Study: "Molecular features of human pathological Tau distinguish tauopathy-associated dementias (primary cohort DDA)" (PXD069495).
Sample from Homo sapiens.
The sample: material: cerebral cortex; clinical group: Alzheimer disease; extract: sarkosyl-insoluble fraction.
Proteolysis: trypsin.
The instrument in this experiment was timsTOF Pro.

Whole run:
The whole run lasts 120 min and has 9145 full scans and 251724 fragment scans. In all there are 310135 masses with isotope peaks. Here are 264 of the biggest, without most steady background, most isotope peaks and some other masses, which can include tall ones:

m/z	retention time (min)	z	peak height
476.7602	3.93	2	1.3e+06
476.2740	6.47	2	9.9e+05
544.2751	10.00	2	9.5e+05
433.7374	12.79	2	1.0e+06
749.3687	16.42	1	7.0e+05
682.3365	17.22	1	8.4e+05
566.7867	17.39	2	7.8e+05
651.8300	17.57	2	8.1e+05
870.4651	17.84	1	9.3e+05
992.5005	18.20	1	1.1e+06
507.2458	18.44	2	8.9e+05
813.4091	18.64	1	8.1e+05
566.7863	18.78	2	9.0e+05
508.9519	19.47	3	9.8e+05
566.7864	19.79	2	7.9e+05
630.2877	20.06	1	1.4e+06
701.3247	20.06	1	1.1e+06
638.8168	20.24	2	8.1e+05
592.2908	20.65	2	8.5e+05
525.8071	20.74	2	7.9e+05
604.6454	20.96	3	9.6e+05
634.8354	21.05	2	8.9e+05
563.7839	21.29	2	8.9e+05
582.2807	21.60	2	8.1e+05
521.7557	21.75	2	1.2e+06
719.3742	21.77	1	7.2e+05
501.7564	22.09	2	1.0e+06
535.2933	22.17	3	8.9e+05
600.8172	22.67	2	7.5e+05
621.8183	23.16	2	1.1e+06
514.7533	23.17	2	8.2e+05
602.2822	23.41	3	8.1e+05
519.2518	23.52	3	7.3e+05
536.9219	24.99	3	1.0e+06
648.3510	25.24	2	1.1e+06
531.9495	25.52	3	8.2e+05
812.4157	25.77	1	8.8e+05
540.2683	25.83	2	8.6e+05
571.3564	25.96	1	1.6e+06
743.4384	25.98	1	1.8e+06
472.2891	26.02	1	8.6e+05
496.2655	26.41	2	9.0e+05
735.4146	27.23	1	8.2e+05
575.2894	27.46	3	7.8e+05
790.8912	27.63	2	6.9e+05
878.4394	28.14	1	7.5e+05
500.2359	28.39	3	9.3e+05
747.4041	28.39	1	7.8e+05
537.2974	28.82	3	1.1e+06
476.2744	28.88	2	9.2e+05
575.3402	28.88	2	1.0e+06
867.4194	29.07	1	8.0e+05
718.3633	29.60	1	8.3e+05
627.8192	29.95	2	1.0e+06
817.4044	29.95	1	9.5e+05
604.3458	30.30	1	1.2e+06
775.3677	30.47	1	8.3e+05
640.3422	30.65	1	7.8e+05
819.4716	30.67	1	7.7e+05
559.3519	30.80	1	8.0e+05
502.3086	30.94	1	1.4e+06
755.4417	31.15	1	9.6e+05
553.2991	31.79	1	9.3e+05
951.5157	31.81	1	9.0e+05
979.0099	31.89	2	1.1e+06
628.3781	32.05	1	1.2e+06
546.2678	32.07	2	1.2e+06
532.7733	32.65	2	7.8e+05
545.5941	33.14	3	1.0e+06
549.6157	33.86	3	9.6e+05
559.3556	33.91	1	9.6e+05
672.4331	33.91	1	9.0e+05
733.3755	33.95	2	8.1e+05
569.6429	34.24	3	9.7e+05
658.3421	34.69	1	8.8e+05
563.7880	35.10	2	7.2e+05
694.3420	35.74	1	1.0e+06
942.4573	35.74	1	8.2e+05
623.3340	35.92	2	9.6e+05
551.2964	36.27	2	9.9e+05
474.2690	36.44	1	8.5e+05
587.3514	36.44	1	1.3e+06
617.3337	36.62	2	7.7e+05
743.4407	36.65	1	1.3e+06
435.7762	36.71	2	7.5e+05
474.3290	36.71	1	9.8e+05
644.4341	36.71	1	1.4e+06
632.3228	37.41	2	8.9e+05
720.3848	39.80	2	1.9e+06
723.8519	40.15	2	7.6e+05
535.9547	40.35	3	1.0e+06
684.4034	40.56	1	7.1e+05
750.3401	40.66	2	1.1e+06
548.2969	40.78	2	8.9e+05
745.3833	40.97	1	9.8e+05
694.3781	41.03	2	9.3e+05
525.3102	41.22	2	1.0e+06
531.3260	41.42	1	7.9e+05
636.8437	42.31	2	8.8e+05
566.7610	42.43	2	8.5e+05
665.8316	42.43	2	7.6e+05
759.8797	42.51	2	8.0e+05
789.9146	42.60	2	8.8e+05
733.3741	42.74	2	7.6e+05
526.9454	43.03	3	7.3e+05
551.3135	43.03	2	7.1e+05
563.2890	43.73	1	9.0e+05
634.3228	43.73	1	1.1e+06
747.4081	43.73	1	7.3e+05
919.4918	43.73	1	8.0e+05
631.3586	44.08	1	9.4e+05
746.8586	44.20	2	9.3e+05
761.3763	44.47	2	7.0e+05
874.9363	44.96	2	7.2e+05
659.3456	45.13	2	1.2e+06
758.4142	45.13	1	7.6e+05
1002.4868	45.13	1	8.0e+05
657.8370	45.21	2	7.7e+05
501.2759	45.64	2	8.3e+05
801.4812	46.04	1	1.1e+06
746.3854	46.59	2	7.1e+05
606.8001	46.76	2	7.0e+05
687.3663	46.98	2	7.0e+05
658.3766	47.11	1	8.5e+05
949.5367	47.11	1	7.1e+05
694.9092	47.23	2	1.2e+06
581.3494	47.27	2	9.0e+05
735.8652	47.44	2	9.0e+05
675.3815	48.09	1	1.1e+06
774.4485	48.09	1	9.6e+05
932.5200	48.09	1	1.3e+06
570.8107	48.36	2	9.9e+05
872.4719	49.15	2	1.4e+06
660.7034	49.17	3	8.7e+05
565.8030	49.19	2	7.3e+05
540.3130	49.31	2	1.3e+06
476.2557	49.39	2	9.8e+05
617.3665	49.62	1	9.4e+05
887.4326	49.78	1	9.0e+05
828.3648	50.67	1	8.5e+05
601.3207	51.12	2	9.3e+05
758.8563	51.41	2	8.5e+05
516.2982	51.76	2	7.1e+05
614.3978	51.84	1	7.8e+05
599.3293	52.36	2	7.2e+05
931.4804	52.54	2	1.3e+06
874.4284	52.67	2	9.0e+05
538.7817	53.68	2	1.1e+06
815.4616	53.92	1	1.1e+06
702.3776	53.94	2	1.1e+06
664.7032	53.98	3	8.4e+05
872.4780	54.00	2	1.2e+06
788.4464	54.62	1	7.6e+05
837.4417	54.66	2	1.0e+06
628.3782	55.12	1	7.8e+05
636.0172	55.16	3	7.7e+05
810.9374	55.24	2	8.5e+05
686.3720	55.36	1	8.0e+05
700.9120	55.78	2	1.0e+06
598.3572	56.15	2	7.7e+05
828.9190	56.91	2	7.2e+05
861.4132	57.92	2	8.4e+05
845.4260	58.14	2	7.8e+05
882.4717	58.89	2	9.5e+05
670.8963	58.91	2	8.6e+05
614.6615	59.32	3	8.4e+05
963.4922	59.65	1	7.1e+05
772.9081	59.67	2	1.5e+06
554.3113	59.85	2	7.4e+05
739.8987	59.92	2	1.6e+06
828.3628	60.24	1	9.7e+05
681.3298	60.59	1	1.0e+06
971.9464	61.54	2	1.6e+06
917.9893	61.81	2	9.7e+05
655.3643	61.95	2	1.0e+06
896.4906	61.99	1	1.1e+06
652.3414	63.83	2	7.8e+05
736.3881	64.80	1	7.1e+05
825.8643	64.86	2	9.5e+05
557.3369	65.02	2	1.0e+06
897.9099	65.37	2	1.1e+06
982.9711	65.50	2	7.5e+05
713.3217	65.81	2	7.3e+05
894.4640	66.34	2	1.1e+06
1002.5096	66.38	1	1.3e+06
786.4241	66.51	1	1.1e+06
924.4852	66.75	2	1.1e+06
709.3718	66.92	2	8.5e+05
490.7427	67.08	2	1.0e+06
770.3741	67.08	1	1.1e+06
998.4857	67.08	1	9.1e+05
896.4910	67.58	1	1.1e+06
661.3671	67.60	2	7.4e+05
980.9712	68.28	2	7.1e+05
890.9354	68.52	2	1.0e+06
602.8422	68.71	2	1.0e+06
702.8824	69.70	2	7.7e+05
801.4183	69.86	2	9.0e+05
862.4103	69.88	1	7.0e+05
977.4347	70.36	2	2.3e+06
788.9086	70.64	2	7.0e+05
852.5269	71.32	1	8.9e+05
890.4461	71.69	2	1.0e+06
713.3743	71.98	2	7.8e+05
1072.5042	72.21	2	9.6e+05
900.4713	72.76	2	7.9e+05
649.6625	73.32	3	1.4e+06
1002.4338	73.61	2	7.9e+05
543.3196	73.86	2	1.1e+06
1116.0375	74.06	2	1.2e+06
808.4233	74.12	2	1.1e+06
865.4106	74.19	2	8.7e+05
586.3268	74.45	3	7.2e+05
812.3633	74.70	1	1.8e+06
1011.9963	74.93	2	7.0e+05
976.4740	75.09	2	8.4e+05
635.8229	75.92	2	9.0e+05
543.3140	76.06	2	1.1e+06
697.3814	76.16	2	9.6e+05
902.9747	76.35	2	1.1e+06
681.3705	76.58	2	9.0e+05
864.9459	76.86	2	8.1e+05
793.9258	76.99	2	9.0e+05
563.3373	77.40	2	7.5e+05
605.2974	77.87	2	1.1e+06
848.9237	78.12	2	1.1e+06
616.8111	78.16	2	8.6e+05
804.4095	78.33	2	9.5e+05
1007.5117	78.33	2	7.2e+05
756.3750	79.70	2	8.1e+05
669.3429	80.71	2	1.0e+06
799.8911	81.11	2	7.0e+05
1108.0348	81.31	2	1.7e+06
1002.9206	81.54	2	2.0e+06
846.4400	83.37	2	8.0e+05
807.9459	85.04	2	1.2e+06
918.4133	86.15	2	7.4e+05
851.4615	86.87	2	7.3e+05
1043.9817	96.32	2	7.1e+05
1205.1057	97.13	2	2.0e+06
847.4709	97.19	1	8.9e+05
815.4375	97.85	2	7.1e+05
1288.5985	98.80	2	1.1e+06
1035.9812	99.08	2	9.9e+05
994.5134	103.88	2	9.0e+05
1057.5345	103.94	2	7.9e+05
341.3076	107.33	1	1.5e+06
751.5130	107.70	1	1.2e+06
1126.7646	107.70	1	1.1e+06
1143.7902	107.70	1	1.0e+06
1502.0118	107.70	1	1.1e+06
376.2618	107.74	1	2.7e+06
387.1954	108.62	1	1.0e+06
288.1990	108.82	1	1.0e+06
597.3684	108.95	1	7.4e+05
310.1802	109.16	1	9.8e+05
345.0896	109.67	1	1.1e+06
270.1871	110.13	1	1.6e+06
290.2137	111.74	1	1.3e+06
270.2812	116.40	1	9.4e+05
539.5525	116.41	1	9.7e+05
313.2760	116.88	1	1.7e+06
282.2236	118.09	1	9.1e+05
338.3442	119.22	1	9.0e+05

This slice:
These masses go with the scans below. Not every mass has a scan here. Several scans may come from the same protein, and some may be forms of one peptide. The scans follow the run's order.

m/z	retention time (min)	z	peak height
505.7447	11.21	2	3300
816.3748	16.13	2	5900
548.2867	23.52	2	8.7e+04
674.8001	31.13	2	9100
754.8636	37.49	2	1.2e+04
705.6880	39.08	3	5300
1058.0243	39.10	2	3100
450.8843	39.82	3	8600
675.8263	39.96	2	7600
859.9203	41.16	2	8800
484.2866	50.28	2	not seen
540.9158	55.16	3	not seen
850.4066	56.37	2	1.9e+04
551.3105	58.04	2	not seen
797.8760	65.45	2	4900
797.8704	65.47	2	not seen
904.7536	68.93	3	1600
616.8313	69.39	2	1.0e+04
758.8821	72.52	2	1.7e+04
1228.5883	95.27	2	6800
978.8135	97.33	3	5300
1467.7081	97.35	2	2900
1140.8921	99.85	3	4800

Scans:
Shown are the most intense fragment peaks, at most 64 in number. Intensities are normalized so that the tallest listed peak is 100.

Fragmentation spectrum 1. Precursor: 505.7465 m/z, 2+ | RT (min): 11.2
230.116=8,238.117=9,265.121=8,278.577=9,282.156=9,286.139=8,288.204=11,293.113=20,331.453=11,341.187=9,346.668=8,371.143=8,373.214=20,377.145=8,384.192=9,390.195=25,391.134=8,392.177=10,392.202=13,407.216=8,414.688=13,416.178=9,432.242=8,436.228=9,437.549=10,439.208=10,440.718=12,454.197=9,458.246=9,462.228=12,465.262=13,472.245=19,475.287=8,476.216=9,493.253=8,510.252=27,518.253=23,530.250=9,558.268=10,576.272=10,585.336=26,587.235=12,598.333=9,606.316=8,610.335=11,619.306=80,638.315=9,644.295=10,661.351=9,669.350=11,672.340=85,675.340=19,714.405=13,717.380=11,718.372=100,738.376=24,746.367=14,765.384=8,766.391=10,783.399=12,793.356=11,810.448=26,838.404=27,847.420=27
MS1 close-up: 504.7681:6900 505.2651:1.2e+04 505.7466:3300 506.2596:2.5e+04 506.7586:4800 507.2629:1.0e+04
Fragment ions: {"y4": 432.242, "y7 +ASA": 661.351, "y8 +G": 718.372, "y9 +E": 847.420, "b2 +YE": 293.113, "a2": 265.121}
Ranked matches:
1) YEGASAEVGK (prob. 0.35)
2) YEVNIGSSAA (prob. 0.25)
3) something else (prob. 0.40)
Different peptides fit this precursor.

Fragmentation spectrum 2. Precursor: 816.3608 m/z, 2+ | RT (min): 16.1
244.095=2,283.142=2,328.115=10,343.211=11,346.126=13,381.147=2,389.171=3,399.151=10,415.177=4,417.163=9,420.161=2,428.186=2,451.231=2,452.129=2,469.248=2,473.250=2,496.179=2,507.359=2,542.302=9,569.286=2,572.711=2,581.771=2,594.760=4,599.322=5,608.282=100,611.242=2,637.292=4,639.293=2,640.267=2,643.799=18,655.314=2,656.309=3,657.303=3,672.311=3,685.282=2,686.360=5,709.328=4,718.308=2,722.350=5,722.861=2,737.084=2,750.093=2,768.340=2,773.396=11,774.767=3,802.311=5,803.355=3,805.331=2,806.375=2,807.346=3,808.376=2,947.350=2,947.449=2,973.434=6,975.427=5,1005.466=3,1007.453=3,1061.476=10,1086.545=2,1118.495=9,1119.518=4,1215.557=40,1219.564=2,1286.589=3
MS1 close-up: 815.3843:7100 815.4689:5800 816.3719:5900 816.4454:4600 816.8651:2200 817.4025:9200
Fragment ions: {"y3 +PAR": 343.211, "y6 +GAA": 542.302, "y7 +G": 599.322, "y8 +S": 686.360, "y9 +S": 773.396, "y10 +C(+71.04)": 947.449, "y12 +GG": 1061.476, "y13 +G": 1118.495, "y14 +P": 1215.557, "y14++": 608.282, "y15 +A": 1286.589, "y15++": 643.799, "b3 +ESE": 346.126, "b4 +A": 417.163, "b8": 685.282, "b3-H2O": 328.115, "b4-H2O": 399.151, "precursor-H2O++": 807.346, "int(APGG)": 283.142}
Ranked matches:
1) ESEAPGGGC(+71.04)SSGGAAPAR (prob. 0.99)
Protein: Sodium- and chloride-dependent GABA transporter 3 (SLC6A11, P48066)

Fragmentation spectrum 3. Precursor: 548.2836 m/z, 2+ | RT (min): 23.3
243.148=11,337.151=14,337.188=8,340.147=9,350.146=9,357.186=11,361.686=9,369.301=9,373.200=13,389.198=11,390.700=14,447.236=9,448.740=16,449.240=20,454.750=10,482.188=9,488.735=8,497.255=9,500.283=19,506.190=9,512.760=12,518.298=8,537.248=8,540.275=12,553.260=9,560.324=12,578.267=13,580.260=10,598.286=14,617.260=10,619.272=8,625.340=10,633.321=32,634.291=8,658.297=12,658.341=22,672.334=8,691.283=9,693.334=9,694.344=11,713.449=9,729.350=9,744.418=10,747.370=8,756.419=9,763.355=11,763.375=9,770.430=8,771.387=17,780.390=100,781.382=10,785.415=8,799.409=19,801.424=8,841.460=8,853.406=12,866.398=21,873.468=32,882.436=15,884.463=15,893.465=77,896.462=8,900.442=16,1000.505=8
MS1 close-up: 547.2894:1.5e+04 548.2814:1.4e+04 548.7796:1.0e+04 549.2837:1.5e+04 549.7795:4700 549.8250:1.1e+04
Fragment ions: {"y4": 518.298, "y5 +D": 633.321, "y6 +F": 780.390, "y6++": 390.700, "y7 +L": 893.465, "y7++": 447.236, "y8++ +M": 512.760, "b5": 578.267, "y4-H2O": 500.283, "y6-NH3": 763.355, "int(FDEN)": 506.190}
Ranked matches:
1) AMLFDENKK (prob. 0.85)
2) something else (prob. 0.15)
Protein: Serine/threonine-protein kinase MRCK beta (CDC42BPB, Q9Y5S2)

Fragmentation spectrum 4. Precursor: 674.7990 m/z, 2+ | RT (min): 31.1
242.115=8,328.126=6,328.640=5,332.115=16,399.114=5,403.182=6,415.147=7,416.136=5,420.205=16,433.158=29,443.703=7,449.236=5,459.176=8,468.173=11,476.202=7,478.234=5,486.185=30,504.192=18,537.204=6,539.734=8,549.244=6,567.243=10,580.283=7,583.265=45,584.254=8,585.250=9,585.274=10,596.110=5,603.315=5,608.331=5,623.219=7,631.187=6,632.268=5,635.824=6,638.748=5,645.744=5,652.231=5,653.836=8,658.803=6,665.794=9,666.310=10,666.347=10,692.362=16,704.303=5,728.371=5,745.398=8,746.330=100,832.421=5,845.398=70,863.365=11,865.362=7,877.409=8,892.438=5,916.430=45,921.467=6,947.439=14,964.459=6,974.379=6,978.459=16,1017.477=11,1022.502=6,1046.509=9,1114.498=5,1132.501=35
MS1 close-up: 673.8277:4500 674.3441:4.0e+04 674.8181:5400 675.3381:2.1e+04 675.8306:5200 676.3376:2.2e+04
Fragment ions: {"y3 +C(+71.04)AR": 420.205, "y4 +Y": 583.265, "y5 +Y": 746.330, "y6 +V": 845.398, "y7 +A": 916.430, "y8 +T": 1017.477, "y9 +D": 1132.501, "b3 +SED": 332.115, "b4 +T": 433.158, "b5 +A": 504.192, "y3-NH3": 403.182, "y9-H2O": 1114.498, "b4-H2O": 415.147, "b5-H2O": 486.185, "b6-H2O": 585.250, "a5": 476.202, "precursor-H2O++": 665.794}
Ranked matches:
1) SEDTAVYYC(+71.04)AR (prob. 0.99)
Protein: Immunoglobulin heavy variable 1-69D (IGHV1-69D, A0A0B4J2H0) (or a close relative)

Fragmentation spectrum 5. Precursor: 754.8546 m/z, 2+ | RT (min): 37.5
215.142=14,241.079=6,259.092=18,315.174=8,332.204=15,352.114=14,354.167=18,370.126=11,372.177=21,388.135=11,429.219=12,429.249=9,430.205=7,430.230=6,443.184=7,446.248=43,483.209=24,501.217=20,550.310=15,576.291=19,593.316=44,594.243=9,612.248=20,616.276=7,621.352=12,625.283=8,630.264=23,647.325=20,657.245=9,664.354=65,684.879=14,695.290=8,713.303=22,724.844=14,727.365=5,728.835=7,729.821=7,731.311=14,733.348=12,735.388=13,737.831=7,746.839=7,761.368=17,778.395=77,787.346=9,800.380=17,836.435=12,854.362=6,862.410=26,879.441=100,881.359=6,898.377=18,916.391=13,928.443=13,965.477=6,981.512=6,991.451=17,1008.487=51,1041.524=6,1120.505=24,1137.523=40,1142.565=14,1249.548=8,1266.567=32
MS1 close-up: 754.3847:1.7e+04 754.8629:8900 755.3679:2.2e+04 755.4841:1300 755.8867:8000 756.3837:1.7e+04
Fragment ions: -
Ranked matches: no peptide assigned

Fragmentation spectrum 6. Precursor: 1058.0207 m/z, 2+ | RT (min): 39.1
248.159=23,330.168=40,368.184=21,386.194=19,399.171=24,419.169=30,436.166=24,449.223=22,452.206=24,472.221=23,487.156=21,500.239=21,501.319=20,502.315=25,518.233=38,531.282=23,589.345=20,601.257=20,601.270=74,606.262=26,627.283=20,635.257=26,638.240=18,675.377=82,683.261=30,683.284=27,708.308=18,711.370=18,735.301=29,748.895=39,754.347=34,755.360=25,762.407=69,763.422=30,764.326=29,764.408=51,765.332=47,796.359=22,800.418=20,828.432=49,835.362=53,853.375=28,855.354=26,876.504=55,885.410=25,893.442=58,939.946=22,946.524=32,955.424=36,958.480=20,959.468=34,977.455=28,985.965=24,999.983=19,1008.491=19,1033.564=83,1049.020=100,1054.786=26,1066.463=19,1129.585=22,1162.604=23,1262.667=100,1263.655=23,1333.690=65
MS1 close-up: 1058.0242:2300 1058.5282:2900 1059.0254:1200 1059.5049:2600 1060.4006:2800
Fragment ions: {"y2 +TK": 248.159, "y4 +RP": 501.319, "y6 +SS": 675.377, "y7 +S": 762.407, "y9 +AL": 946.524, "y10 +S": 1033.564, "y12 +TQ": 1262.667, "y13 +A": 1333.690, "y14++ +Y": 748.895, "y17++ +MGT": 893.442, "y19++ +TE": 1008.491, "b3 +VTE": 330.168, "b5 +MG": 518.233, "b8 +TYA": 853.375, "y19-NH3++": 999.983, "b6-H2O": 601.270, "b7-H2O": 764.326, "b8-H2O": 835.362, "precursor-H2O++": 1049.020}
Ranked matches:
1) VTEMGTYATQSALSSSRPTK (prob. 0.99)
Protein: Coatomer subunit beta (COPB1, P53618)

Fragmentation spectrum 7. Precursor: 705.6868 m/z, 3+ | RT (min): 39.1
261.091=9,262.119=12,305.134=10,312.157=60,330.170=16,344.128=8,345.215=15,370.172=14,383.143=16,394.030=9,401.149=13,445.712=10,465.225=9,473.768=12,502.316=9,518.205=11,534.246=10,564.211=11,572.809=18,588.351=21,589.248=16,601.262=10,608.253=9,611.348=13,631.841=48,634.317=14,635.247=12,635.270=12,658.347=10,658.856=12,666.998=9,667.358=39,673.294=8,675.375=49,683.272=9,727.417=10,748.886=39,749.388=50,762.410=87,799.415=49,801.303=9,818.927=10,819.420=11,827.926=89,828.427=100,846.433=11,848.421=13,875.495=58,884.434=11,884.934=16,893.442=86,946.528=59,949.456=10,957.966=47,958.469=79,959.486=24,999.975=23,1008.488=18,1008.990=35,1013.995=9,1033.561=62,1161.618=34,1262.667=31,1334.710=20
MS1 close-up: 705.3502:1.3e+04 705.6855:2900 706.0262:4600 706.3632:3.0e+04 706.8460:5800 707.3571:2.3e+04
Same neutral mass as scan 6, at another charge and at about the same time. Shared peaks include that scan's y6, y7, y9, y10, y12, y14++, y17++ and y19++.
Fragment ions: {"y3 +PTK": 345.215, "y5 +SR": 588.351, "y6 +S": 675.375, "y7 +S": 762.410, "y8 +L": 875.495, "y9 +A": 946.528, "y9++": 473.768, "y10 +S": 1033.561, "y11 +Q": 1161.618, "y12 +T": 1262.667, "y12++": 631.841, "y13++ +A": 667.358, "y14++ +Y": 748.886, "y15++ +T": 799.415, "y16++ +G": 827.926, "y17++ +M": 893.442, "y18++ +E": 957.966, "y19++ +T": 1008.488, "b3 +VTE": 330.170, "y6-NH3": 658.347, "y11-NH3++": 572.809, "y13-NH3++": 658.856, "y16-H2O++": 818.927, "y16-NH3++": 819.420, "y17-H2O++": 884.434, "y17-NH3++": 884.934, "y18-NH3++": 949.456, "y19-NH3++": 999.975, "b3-H2O": 312.157, "b6-H2O": 601.262, "int(EM)": 261.091, "y14++ isotope": 749.388, "y16++ isotope": 828.427, "y18++ isotope": 958.469, "y19++ isotope": 1008.990}
Ranked matches:
1) VTEMGTYATQSALSSSRPTK (prob. 0.99)
Protein: Coatomer subunit beta (COPB1, P53618)

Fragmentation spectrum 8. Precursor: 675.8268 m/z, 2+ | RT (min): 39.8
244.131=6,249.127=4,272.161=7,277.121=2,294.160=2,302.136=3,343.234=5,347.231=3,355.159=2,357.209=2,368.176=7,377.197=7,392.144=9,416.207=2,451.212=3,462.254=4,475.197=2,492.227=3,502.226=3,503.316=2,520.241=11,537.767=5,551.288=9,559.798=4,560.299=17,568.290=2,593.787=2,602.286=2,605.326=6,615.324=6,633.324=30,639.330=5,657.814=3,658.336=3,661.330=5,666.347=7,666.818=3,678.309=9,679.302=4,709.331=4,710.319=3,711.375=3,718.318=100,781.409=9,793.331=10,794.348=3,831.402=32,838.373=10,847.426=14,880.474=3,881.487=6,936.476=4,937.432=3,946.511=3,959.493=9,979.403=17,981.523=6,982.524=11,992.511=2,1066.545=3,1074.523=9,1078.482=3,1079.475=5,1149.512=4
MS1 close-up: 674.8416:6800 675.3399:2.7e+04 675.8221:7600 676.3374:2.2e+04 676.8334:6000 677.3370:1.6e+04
Fragment ions: {"y3 +MAR": 377.197, "y4 +D": 492.227, "y6 +PE": 718.318, "y7 +L": 831.402, "y7++": 416.207, "y8 +K": 959.493, "y9 +D": 1074.523, "y9++": 537.767, "y10++ +E": 602.286, "b2 +FE": 277.121, "b3 +D": 392.144, "b4 +K": 520.241, "b5 +L": 633.324, "y4-NH3": 475.197, "b4-H2O": 502.226, "a2": 249.127, "a5": 605.326, "precursor-H2O++": 666.818, "int(DK)": 244.131}
Ranked matches:
1) FEDKLPEDMAR (prob. 0.99)
Protein: Serine/threonine-protein kinase MRCK beta (CDC42BPB, Q9Y5S2)

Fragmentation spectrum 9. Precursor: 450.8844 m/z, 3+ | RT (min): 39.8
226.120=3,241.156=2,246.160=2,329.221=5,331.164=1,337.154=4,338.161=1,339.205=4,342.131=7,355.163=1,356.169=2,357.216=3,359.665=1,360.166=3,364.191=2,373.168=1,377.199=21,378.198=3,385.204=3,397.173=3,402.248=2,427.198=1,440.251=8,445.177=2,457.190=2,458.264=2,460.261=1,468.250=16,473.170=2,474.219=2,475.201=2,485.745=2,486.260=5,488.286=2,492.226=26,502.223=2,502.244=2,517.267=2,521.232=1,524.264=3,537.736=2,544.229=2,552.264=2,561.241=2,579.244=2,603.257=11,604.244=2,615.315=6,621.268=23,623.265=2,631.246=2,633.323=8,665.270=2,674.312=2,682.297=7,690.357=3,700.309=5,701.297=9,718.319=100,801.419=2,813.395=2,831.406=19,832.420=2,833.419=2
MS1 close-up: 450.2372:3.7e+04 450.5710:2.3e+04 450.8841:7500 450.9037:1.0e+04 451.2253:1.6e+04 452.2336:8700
The same neutral mass as scan 8, at another charge and at about the same time. Recurring here: that scan's b5, y3, y4, y6 and y7.
Fragment ions: {"y2 +AR": 246.160, "y3 +M": 377.199, "y4 +D": 492.226, "y5 +E": 621.268, "y6 +P": 718.319, "y6++": 359.665, "y7 +L": 831.406, "b5": 633.323, "y3-NH3": 360.166, "y4-H2O": 474.219, "y4-NH3": 475.201, "y5-H2O": 603.257, "y5-NH3": 604.244, "y6-H2O": 700.309, "y6-NH3": 701.297, "y7-H2O": 813.395, "b5-H2O": 615.315, "int(PED)": 342.131, "int(DKL)": 357.216, "int(PEDM)": 473.170, "int(EDKL)": 486.260}
Ranked matches:
1) FEDKLPEDMAR (prob. 0.99)
Protein: Serine/threonine-protein kinase MRCK beta (CDC42BPB, Q9Y5S2)

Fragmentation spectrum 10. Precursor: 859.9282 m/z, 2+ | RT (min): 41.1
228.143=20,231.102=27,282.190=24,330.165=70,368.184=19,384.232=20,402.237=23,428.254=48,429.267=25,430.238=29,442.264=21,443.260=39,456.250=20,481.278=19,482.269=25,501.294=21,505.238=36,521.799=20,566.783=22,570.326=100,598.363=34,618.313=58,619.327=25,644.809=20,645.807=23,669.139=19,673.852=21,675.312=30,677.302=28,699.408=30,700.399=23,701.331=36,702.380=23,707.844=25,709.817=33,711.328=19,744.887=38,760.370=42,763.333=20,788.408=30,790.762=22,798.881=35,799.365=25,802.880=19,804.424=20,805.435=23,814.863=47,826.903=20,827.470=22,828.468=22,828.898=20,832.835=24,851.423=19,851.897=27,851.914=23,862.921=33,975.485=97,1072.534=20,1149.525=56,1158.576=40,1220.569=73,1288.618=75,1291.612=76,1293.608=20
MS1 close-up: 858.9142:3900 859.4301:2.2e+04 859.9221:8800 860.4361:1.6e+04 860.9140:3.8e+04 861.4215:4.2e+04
Fragment ions: {"y4": 505.238, "y5 +L": 618.313, "y7 +SV": 804.424, "y9 +GN": 975.485, "y10 +C(+71.04)": 1149.525, "y11 +A": 1220.569, "y12 +A": 1291.612, "b4": 428.254, "b6 +AA": 570.326, "y13-H2O++": 701.331, "b5-H2O": 481.278, "b5-NH3": 482.269, "precursor-NH3++": 851.423, "int(VLQD)": 456.250}
Ranked matches:
1) VTVQAAC(+71.04)GNSVLQDSR (prob. 0.90)
Protein: VPS10 domain-containing receptor SorCS2 (SORCS2, Q96PQ0)

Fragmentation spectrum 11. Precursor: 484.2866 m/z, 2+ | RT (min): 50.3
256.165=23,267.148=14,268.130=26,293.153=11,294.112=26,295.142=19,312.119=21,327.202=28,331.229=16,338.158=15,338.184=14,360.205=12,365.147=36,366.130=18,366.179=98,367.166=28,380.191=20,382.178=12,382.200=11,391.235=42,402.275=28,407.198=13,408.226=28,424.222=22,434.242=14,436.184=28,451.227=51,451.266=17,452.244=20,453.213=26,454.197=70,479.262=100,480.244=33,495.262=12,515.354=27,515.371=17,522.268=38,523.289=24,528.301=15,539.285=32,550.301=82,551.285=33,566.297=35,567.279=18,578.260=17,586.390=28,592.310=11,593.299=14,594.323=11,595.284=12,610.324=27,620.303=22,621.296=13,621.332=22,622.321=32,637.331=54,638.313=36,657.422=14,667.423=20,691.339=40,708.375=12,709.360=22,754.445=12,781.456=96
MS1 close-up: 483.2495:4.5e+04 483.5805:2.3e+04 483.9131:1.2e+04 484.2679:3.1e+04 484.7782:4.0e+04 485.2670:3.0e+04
Fragment ions: {"y3 +AIK": 331.229, "y4 +A": 402.275, "y5 +I": 515.354, "y6 +A": 586.390, "y7 +A": 657.422, "b4": 382.178, "b5 +A": 453.213, "b6 +I": 566.297, "b7 +A": 637.331, "b8 +A": 708.375, "y8-NH3": 754.445, "b3-NH3": 294.112, "b4-NH3": 365.147, "b5-NH3": 436.184, "b7-NH3": 620.303, "b8-NH3": 691.339, "int(AAI)": 256.165, "int(AAIA)": 327.202}
Ranked matches:
1) D(-18.01)VNAAIAAIK (prob. 0.90)
Protein: Tubulin alpha-4A chain (TUBA4A, P68366)

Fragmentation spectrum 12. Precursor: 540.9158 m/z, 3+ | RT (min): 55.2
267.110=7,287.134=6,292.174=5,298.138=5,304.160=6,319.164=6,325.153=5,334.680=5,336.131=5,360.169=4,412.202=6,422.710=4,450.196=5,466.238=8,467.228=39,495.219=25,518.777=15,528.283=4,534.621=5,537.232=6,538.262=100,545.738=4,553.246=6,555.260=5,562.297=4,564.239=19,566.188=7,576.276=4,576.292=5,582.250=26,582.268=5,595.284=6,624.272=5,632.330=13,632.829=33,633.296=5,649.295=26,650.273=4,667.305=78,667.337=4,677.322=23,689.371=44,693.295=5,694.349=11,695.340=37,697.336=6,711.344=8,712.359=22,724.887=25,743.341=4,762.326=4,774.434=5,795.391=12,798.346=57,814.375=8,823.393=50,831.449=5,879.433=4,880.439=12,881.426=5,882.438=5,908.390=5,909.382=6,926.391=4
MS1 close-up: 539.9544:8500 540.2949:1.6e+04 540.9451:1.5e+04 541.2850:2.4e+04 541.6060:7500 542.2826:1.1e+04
Fragment ions: {"y2 +ER": 304.160, "y3 +Y": 467.228, "y4 +A": 538.262, "y5 +E": 667.305, "y6 +M": 798.346, "b4": 495.219, "b5 +S": 582.250, "b6 +L": 695.340, "b7 +Q": 823.393, "b7++": 412.202, "y2-NH3": 287.134, "y3-NH3": 450.196, "y5-H2O": 649.295, "y5-NH3": 650.273, "y5-H2O++": 325.153, "y7-H2O": 908.390, "y7-NH3": 909.382, "b5-H2O": 564.239, "b6-H2O": 677.322, "a6": 667.337, "int(EH)": 267.110, "int(HSLQ)": 466.238}
Ranked matches:
1) DLEHSLQMEAYER (prob. 0.99)
Protein: Serine/threonine-protein kinase MRCK beta (CDC42BPB, Q9Y5S2)

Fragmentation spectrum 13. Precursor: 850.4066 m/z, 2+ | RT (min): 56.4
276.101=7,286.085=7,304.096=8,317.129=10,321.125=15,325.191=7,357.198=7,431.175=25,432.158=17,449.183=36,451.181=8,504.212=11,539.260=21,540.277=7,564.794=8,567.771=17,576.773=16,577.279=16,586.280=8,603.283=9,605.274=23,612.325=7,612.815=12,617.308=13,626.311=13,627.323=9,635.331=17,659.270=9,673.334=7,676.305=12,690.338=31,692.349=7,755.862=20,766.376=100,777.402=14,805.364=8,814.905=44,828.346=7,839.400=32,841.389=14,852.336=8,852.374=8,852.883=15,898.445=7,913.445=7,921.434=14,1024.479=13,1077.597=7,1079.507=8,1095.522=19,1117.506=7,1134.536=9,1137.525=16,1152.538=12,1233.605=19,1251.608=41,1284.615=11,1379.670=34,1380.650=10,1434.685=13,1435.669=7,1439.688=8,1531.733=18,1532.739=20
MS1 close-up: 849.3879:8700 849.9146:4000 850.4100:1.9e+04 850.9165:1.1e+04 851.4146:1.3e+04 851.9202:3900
Fragment ions: {"y3 +MGN": 321.125, "y4 +Q": 449.183, "y6 +GV": 605.274, "y7 +A": 676.305, "b2 +EC(+71.04)": 304.096, "b4 +IS": 504.212, "b5 +V": 603.283, "b7 +HV": 839.400, "b9 +GQ": 1024.479, "b10 +A": 1095.522, "b11 +G": 1152.538, "b11++": 576.773, "b12 +V": 1251.608, "b12++": 626.311, "b13 +Q": 1379.670, "b13++": 690.338, "b14++ +M": 755.862, "y4-NH3": 432.158, "y7-NH3": 659.270, "b2-H2O": 286.085, "b10-H2O++": 539.260, "b11-H2O": 1134.536, "b11-H2O++": 567.771, "b12-H2O": 1233.605, "b12-H2O++": 617.308, "a2": 276.101, "precursor-H2O++": 841.389, "int(QMG)": 317.129, "b11++ isotope": 577.279}
Ranked matches:
1) EC(+71.04)ISVHVGQAGVQMGN (prob. 0.99)
Protein: Tubulin alpha-4A chain (TUBA4A, P68366)

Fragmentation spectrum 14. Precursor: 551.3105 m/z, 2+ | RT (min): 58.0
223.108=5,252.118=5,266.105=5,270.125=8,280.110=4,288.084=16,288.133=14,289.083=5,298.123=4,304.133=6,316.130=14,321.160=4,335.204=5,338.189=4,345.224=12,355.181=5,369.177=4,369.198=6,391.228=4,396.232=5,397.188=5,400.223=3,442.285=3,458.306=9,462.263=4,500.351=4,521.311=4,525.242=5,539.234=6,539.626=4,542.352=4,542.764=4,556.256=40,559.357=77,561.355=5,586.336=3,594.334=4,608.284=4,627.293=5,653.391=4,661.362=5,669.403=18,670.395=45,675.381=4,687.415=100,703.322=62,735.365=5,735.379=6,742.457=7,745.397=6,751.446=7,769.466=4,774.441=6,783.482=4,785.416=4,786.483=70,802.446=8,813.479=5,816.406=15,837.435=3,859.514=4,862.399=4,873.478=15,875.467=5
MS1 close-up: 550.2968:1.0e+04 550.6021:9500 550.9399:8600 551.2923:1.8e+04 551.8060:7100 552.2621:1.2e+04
Fragment ions: {"y3 +GLR": 345.224, "y4 +I": 458.306, "y5 +T": 559.357, "y6 +Q": 687.415, "y7 +V": 786.483, "b2 +EW": 316.130, "y6-H2O": 669.403, "y6-H2O++": 335.204, "b3-H2O": 397.188, "b4-H2O": 525.242, "a2": 288.133}
Ranked matches:
1) EWVQTIGLR (prob. 0.99)
Protein: Serine/threonine-protein kinase MRCK beta (CDC42BPB, Q9Y5S2)

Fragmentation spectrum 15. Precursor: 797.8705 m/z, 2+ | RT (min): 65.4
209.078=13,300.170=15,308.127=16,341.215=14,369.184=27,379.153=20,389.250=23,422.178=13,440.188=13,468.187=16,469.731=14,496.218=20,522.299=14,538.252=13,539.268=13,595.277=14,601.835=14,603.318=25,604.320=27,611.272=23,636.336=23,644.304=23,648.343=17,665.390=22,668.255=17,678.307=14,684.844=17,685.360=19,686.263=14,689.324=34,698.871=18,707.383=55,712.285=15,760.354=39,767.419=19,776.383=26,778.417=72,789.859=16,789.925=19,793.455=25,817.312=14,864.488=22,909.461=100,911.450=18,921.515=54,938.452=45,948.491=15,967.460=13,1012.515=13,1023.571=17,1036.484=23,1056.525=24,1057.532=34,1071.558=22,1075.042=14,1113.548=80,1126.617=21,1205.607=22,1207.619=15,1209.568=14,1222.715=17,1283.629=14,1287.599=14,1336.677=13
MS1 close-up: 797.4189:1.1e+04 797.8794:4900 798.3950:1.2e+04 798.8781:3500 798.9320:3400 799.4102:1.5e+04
Fragment ions: {"y4": 522.299, "y5 +N": 636.336, "y6 +A": 707.383, "y7 +A": 778.417, "y8 +M": 909.461, "y9 +F": 1056.525, "y10 +G": 1113.548, "y11 +C(+71.04)": 1287.599, "y11++": 644.304, "b3 +SGY": 308.127, "b6 +C(+71.04)GF": 686.263, "b7 +M": 817.312, "b6-H2O": 668.255}
Ranked matches:
1) SGYC(+71.04)GFMAANLYAR (prob. 0.99)
Protein: Coatomer subunit beta (COPB1, P53618)

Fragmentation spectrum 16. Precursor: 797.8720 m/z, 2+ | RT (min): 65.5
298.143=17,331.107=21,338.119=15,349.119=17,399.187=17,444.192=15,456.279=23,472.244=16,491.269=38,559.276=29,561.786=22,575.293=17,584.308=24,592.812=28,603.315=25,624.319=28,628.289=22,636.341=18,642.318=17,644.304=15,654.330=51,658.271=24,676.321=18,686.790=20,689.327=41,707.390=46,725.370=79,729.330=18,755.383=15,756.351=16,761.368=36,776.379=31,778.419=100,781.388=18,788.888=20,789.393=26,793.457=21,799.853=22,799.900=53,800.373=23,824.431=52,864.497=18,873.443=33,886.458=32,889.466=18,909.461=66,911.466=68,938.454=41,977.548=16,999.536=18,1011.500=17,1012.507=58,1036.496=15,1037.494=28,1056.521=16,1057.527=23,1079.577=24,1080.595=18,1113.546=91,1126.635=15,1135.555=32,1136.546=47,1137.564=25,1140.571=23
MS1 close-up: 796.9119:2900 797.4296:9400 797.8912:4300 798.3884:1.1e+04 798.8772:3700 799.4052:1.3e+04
Same precursor as scan 15 and at about the same time. Recurring here: scan 15's y5, y6, y7, y8, y9, y10 and y11++.
Fragment ions: {"y5": 636.341, "y6 +A": 707.390, "y7 +A": 778.419, "y8 +M": 909.461, "y9 +F": 1056.521, "y10 +G": 1113.546, "y11++ +C(+71.04)": 644.304}
Ranked matches:
1) SGYC(+71.04)GFMAANLYAR (prob. 0.99)
Protein: Coatomer subunit beta (COPB1, P53618)

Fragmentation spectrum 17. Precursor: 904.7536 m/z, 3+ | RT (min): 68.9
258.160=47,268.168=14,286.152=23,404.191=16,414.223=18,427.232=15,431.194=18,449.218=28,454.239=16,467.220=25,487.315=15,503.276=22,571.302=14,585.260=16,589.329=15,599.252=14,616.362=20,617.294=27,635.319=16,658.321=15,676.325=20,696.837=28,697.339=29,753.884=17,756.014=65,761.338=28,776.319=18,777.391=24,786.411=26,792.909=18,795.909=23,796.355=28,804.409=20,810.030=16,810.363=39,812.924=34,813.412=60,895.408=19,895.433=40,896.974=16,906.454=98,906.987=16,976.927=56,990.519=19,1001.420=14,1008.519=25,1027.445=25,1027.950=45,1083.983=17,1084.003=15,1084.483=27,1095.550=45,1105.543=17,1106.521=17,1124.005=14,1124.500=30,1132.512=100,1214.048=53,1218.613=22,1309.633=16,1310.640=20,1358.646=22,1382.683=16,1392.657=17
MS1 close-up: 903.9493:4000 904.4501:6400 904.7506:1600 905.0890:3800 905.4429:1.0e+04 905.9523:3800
Fragment ions: {"y6": 761.338, "y17++": 976.927, "y18++ +T": 1027.445, "y19++ +L": 1083.983, "y20++ +P": 1132.512, "y21++ +Y": 1214.048, "b2 +WV": 286.152, "b3 +Y": 449.218, "y20-NH3++": 1124.005, "a2": 258.160, "y18++ isotope": 1027.950, "y19++ isotope": 1084.483, "y20-NH3++ isotope": 1124.500}
Ranked matches:
1) WVYPLTPEANFTDSTTQSC(+71.04)THSR (prob. 0.90)
Protein: Translation initiation factor eIF2B subunit epsilon (EIF2B5, Q13144)

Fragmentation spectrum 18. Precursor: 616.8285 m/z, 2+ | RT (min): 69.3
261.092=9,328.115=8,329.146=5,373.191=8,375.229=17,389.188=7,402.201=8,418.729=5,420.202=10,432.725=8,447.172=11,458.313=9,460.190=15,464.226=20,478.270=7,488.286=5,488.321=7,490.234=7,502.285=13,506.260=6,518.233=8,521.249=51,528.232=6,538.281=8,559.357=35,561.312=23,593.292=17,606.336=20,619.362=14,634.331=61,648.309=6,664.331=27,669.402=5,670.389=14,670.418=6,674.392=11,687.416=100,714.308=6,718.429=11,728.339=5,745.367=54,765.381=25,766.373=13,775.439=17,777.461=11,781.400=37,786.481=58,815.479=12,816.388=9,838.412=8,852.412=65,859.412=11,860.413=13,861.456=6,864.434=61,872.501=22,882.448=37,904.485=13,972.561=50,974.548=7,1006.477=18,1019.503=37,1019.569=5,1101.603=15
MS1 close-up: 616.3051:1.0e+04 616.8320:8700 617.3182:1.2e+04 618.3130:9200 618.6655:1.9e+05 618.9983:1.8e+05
Compared with scan 14, the neutral mass is about 131.04 Da heavier. Shared peaks include that scan's y4, y5, y6 and y7. Shifted by that mass: scan 14's b2 to 447.172 (b3 here).
Fragment ions: {"y4": 458.313, "y5 +T": 559.357, "y6 +Q": 687.416, "y7 +V": 786.481, "y8 +W": 972.561, "y9 +E": 1101.603, "b2 +ME": 261.092, "b3 +W": 447.172, "y6-H2O": 669.402, "y6-NH3": 670.389, "y8-NH3++": 478.270, "b4-H2O": 528.232}
Ranked matches:
1) MEWVQTIGLR (prob. 0.99)
Protein: Serine/threonine-protein kinase MRCK beta (CDC42BPB, Q9Y5S2)

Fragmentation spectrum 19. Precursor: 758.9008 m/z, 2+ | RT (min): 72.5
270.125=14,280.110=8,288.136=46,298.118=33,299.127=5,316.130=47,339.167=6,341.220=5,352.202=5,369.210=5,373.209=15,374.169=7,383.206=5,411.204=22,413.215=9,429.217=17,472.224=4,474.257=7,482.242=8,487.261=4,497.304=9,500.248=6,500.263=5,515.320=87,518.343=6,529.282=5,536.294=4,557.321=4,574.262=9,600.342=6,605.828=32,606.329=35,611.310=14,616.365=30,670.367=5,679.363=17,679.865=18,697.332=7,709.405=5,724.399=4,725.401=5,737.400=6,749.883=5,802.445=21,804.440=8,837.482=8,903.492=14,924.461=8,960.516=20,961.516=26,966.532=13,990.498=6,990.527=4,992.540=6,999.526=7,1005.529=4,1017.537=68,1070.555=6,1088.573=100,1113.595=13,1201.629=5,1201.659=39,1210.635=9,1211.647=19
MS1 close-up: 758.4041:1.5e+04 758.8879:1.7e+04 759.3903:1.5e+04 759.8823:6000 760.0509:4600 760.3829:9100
Fragment ions: {"y5": 515.320, "y6 +T": 616.365, "y7 +W": 802.445, "y8 +T": 903.492, "y9 +G": 960.516, "y10 +G": 1017.537, "y11 +A": 1088.573, "y12 +I": 1201.659, "b2 +EW": 316.130, "b3 +I": 429.217, "b4 +A": 500.248, "y5-H2O": 497.304, "y10-H2O": 999.526, "y10-H2O++": 500.263, "y11-H2O": 1070.555, "b2-H2O": 298.118, "b3-H2O": 411.204, "b4-H2O": 482.242, "b7-H2O": 697.332, "a2": 288.136, "precursor-H2O++": 749.883}
Ranked matches:
1) EWIAGGTWTPSALK (prob. 0.99)
Protein: Collagen alpha-2(VI) chain (COL6A2, P12110)

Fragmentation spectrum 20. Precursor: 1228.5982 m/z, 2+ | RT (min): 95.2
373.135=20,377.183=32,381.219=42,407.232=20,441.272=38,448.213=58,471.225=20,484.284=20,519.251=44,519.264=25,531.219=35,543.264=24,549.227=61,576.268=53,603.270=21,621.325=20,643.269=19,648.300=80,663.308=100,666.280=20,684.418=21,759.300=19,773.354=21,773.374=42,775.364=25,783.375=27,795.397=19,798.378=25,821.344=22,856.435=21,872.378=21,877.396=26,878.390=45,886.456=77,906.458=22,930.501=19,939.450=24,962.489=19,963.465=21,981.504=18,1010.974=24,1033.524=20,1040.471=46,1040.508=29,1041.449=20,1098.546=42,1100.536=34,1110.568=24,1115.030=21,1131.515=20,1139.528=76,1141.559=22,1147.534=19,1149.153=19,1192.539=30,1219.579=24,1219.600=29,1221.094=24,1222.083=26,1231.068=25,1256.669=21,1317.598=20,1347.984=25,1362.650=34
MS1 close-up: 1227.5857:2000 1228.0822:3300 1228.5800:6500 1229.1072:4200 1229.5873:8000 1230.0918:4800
Fragment ions: {"y3 +SDR": 377.183, "y4 +A": 448.213, "y5 +A": 519.251, "y6 +G": 576.268, "y7 +S": 663.308, "y9 +DV": 877.396, "y10 +Y": 1040.471, "y11 +V": 1139.528, "b6": 603.270, "b8 +GI": 773.374, "b9 +I": 886.456, "b10 +F": 1033.524, "y20-H2O++": 1040.508, "b7-NH3": 643.269, "precursor-H2O++": 1219.600}
Ranked matches:
1) VASTEN(+0.98)GIIFGNIVYDVSGAASDR (prob. 0.85)
2) something else (prob. 0.15)
Protein: Coatomer subunit beta (COPB1, P53618)

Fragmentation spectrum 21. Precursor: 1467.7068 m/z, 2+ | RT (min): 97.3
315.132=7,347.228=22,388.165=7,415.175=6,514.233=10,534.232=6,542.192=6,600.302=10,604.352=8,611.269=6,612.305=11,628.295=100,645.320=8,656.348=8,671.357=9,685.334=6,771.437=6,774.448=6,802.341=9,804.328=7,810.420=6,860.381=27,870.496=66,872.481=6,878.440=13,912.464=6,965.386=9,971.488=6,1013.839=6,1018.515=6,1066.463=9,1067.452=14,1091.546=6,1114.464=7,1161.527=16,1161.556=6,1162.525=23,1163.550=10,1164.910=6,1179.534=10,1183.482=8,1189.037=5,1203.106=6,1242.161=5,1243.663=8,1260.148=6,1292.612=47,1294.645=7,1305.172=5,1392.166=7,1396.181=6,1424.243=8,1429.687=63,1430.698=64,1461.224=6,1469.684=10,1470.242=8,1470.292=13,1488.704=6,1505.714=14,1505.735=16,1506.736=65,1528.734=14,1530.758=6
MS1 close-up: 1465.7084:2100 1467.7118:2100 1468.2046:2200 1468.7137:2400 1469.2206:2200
Fragment ions: {"y3 +SLK": 347.228, "y8": 870.496, "y13": 1429.687, "y14 +V": 1528.734, "y16++ +IN": 878.440, "y25++": 1396.181, "b4": 415.175, "b6 +NV": 628.295, "b7 +C(+71.04)": 802.341, "b8 +Y": 965.386, "b9 +T": 1066.463, "b10 +L": 1179.534, "b11 +I": 1292.612, "b13 +NV": 1505.735, "b6-NH3": 611.269, "b10-H2O": 1161.527, "b10-NH3": 1162.525, "b13-NH3": 1488.704, "a6": 600.302, "int(AEN)": 315.132, "int(NVC(+71.04))": 388.165, "y13 isotope": 1430.698}
Ranked matches:
1) (+42.01)-TAAENVC(+71.04)YTLINVPMDSEPPSEISLK (prob. 0.90)
Protein: Coatomer subunit beta (COPB1, P53618)

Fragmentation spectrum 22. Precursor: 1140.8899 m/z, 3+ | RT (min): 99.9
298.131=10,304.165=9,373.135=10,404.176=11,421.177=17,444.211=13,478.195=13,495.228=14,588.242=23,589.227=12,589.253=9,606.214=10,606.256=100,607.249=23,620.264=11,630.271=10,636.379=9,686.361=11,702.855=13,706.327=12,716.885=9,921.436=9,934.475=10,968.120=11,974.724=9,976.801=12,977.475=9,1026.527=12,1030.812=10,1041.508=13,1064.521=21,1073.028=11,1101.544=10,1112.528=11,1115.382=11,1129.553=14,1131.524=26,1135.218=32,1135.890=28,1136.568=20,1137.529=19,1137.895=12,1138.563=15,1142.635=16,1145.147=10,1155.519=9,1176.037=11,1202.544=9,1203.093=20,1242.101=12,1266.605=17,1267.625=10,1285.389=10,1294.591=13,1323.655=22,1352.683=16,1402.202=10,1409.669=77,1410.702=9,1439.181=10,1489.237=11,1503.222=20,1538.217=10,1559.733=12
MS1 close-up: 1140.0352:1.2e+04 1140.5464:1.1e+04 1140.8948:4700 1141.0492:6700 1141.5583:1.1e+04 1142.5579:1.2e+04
Fragment ions: {"y2 +ER": 304.165, "y24++": 1266.605, "y27++ +TGL": 1402.202, "y28++ +C(+71.04)": 1489.237, "b4": 444.211, "b21++": 1112.528, "b23-NH3++": 1176.037, "precursor-NH3+++": 1135.218}
Ranked matches:
1) LSDQC(+71.04)TGLQGFLVFHSFGGGTGSGFTSLLMER (prob. 0.60)
2) something else (prob. 0.40)
Protein: Tubulin alpha-4A chain (TUBA4A, P68366), if the peptide is right

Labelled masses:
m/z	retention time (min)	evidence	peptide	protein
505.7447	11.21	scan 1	YEGASAEVGK (only a guess)	-
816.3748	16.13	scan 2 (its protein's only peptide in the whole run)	ESEAPGGGC(+71.04)SSGGAAPAR	SLC6A11 (rests on one peptide)
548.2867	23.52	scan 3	AMLFDENKK	CDC42BPB
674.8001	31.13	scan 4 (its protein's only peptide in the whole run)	SEDTAVYYC(+71.04)AR	IGHV1-69D (or a close relative) (rests on one peptide)
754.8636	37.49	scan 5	unknown	-
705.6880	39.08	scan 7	VTEMGTYATQSALSSSRPTK	COPB1
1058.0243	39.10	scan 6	VTEMGTYATQSALSSSRPTK	COPB1
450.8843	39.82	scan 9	FEDKLPEDMAR	CDC42BPB
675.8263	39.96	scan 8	FEDKLPEDMAR	CDC42BPB
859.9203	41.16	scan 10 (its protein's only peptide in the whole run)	VTVQAAC(+71.04)GNSVLQDSR	SORCS2 (rests on one peptide)
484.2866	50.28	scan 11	D(-18.01)VNAAIAAIK	TUBA4A
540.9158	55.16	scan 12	DLEHSLQMEAYER	CDC42BPB
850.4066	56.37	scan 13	EC(+71.04)ISVHVGQAGVQMGN	TUBA4A
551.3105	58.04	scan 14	EWVQTIGLR	CDC42BPB
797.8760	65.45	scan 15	SGYC(+71.04)GFMAANLYAR	COPB1
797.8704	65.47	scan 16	SGYC(+71.04)GFMAANLYAR	COPB1
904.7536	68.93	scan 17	WVYPLTPEANFTDSTTQSC(+71.04)THSR	EIF2B5
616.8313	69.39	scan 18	MEWVQTIGLR	CDC42BPB
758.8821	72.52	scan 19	EWIAGGTWTPSALK	COL6A2
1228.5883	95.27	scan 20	VASTEN(+0.98)GIIFGNIVYDVSGAASDR	COPB1
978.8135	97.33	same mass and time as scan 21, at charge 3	(+42.01)-TAAENVC(+71.04)YTLINVPMDSEPPSEISLK	COPB1
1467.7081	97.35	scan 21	(+42.01)-TAAENVC(+71.04)YTLINVPMDSEPPSEISLK	COPB1
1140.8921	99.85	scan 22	LSDQC(+71.04)TGLQGFLVFHSFGGGTGSGFTSLLMER (uncertain)	TUBA4A, if the peptide is right

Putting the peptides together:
- Scans 3, 8, 9, 12, 14 and 18: 5 peptides of Serine/threonine-protein kinase MRCK beta (CDC42BPB, Q9Y5S2). These scans cover residues 168-178, 433-445, 767-775 and 1492-1501 of its 1711 residues.
- Scans 6, 7, 15, 16, 20 and 21: 4 peptides of Coatomer subunit beta (COPB1, P53618). These scans cover residues 2-27, 515-534, 791-814 and 885-898 of its 953 residues.
- Scans 11 and 13: 2 peptides of Tubulin alpha-4A chain (TUBA4A, P68366). These scans cover residues 3-18 and 327-336 of its 448 residues. Scan 22 may belong here too.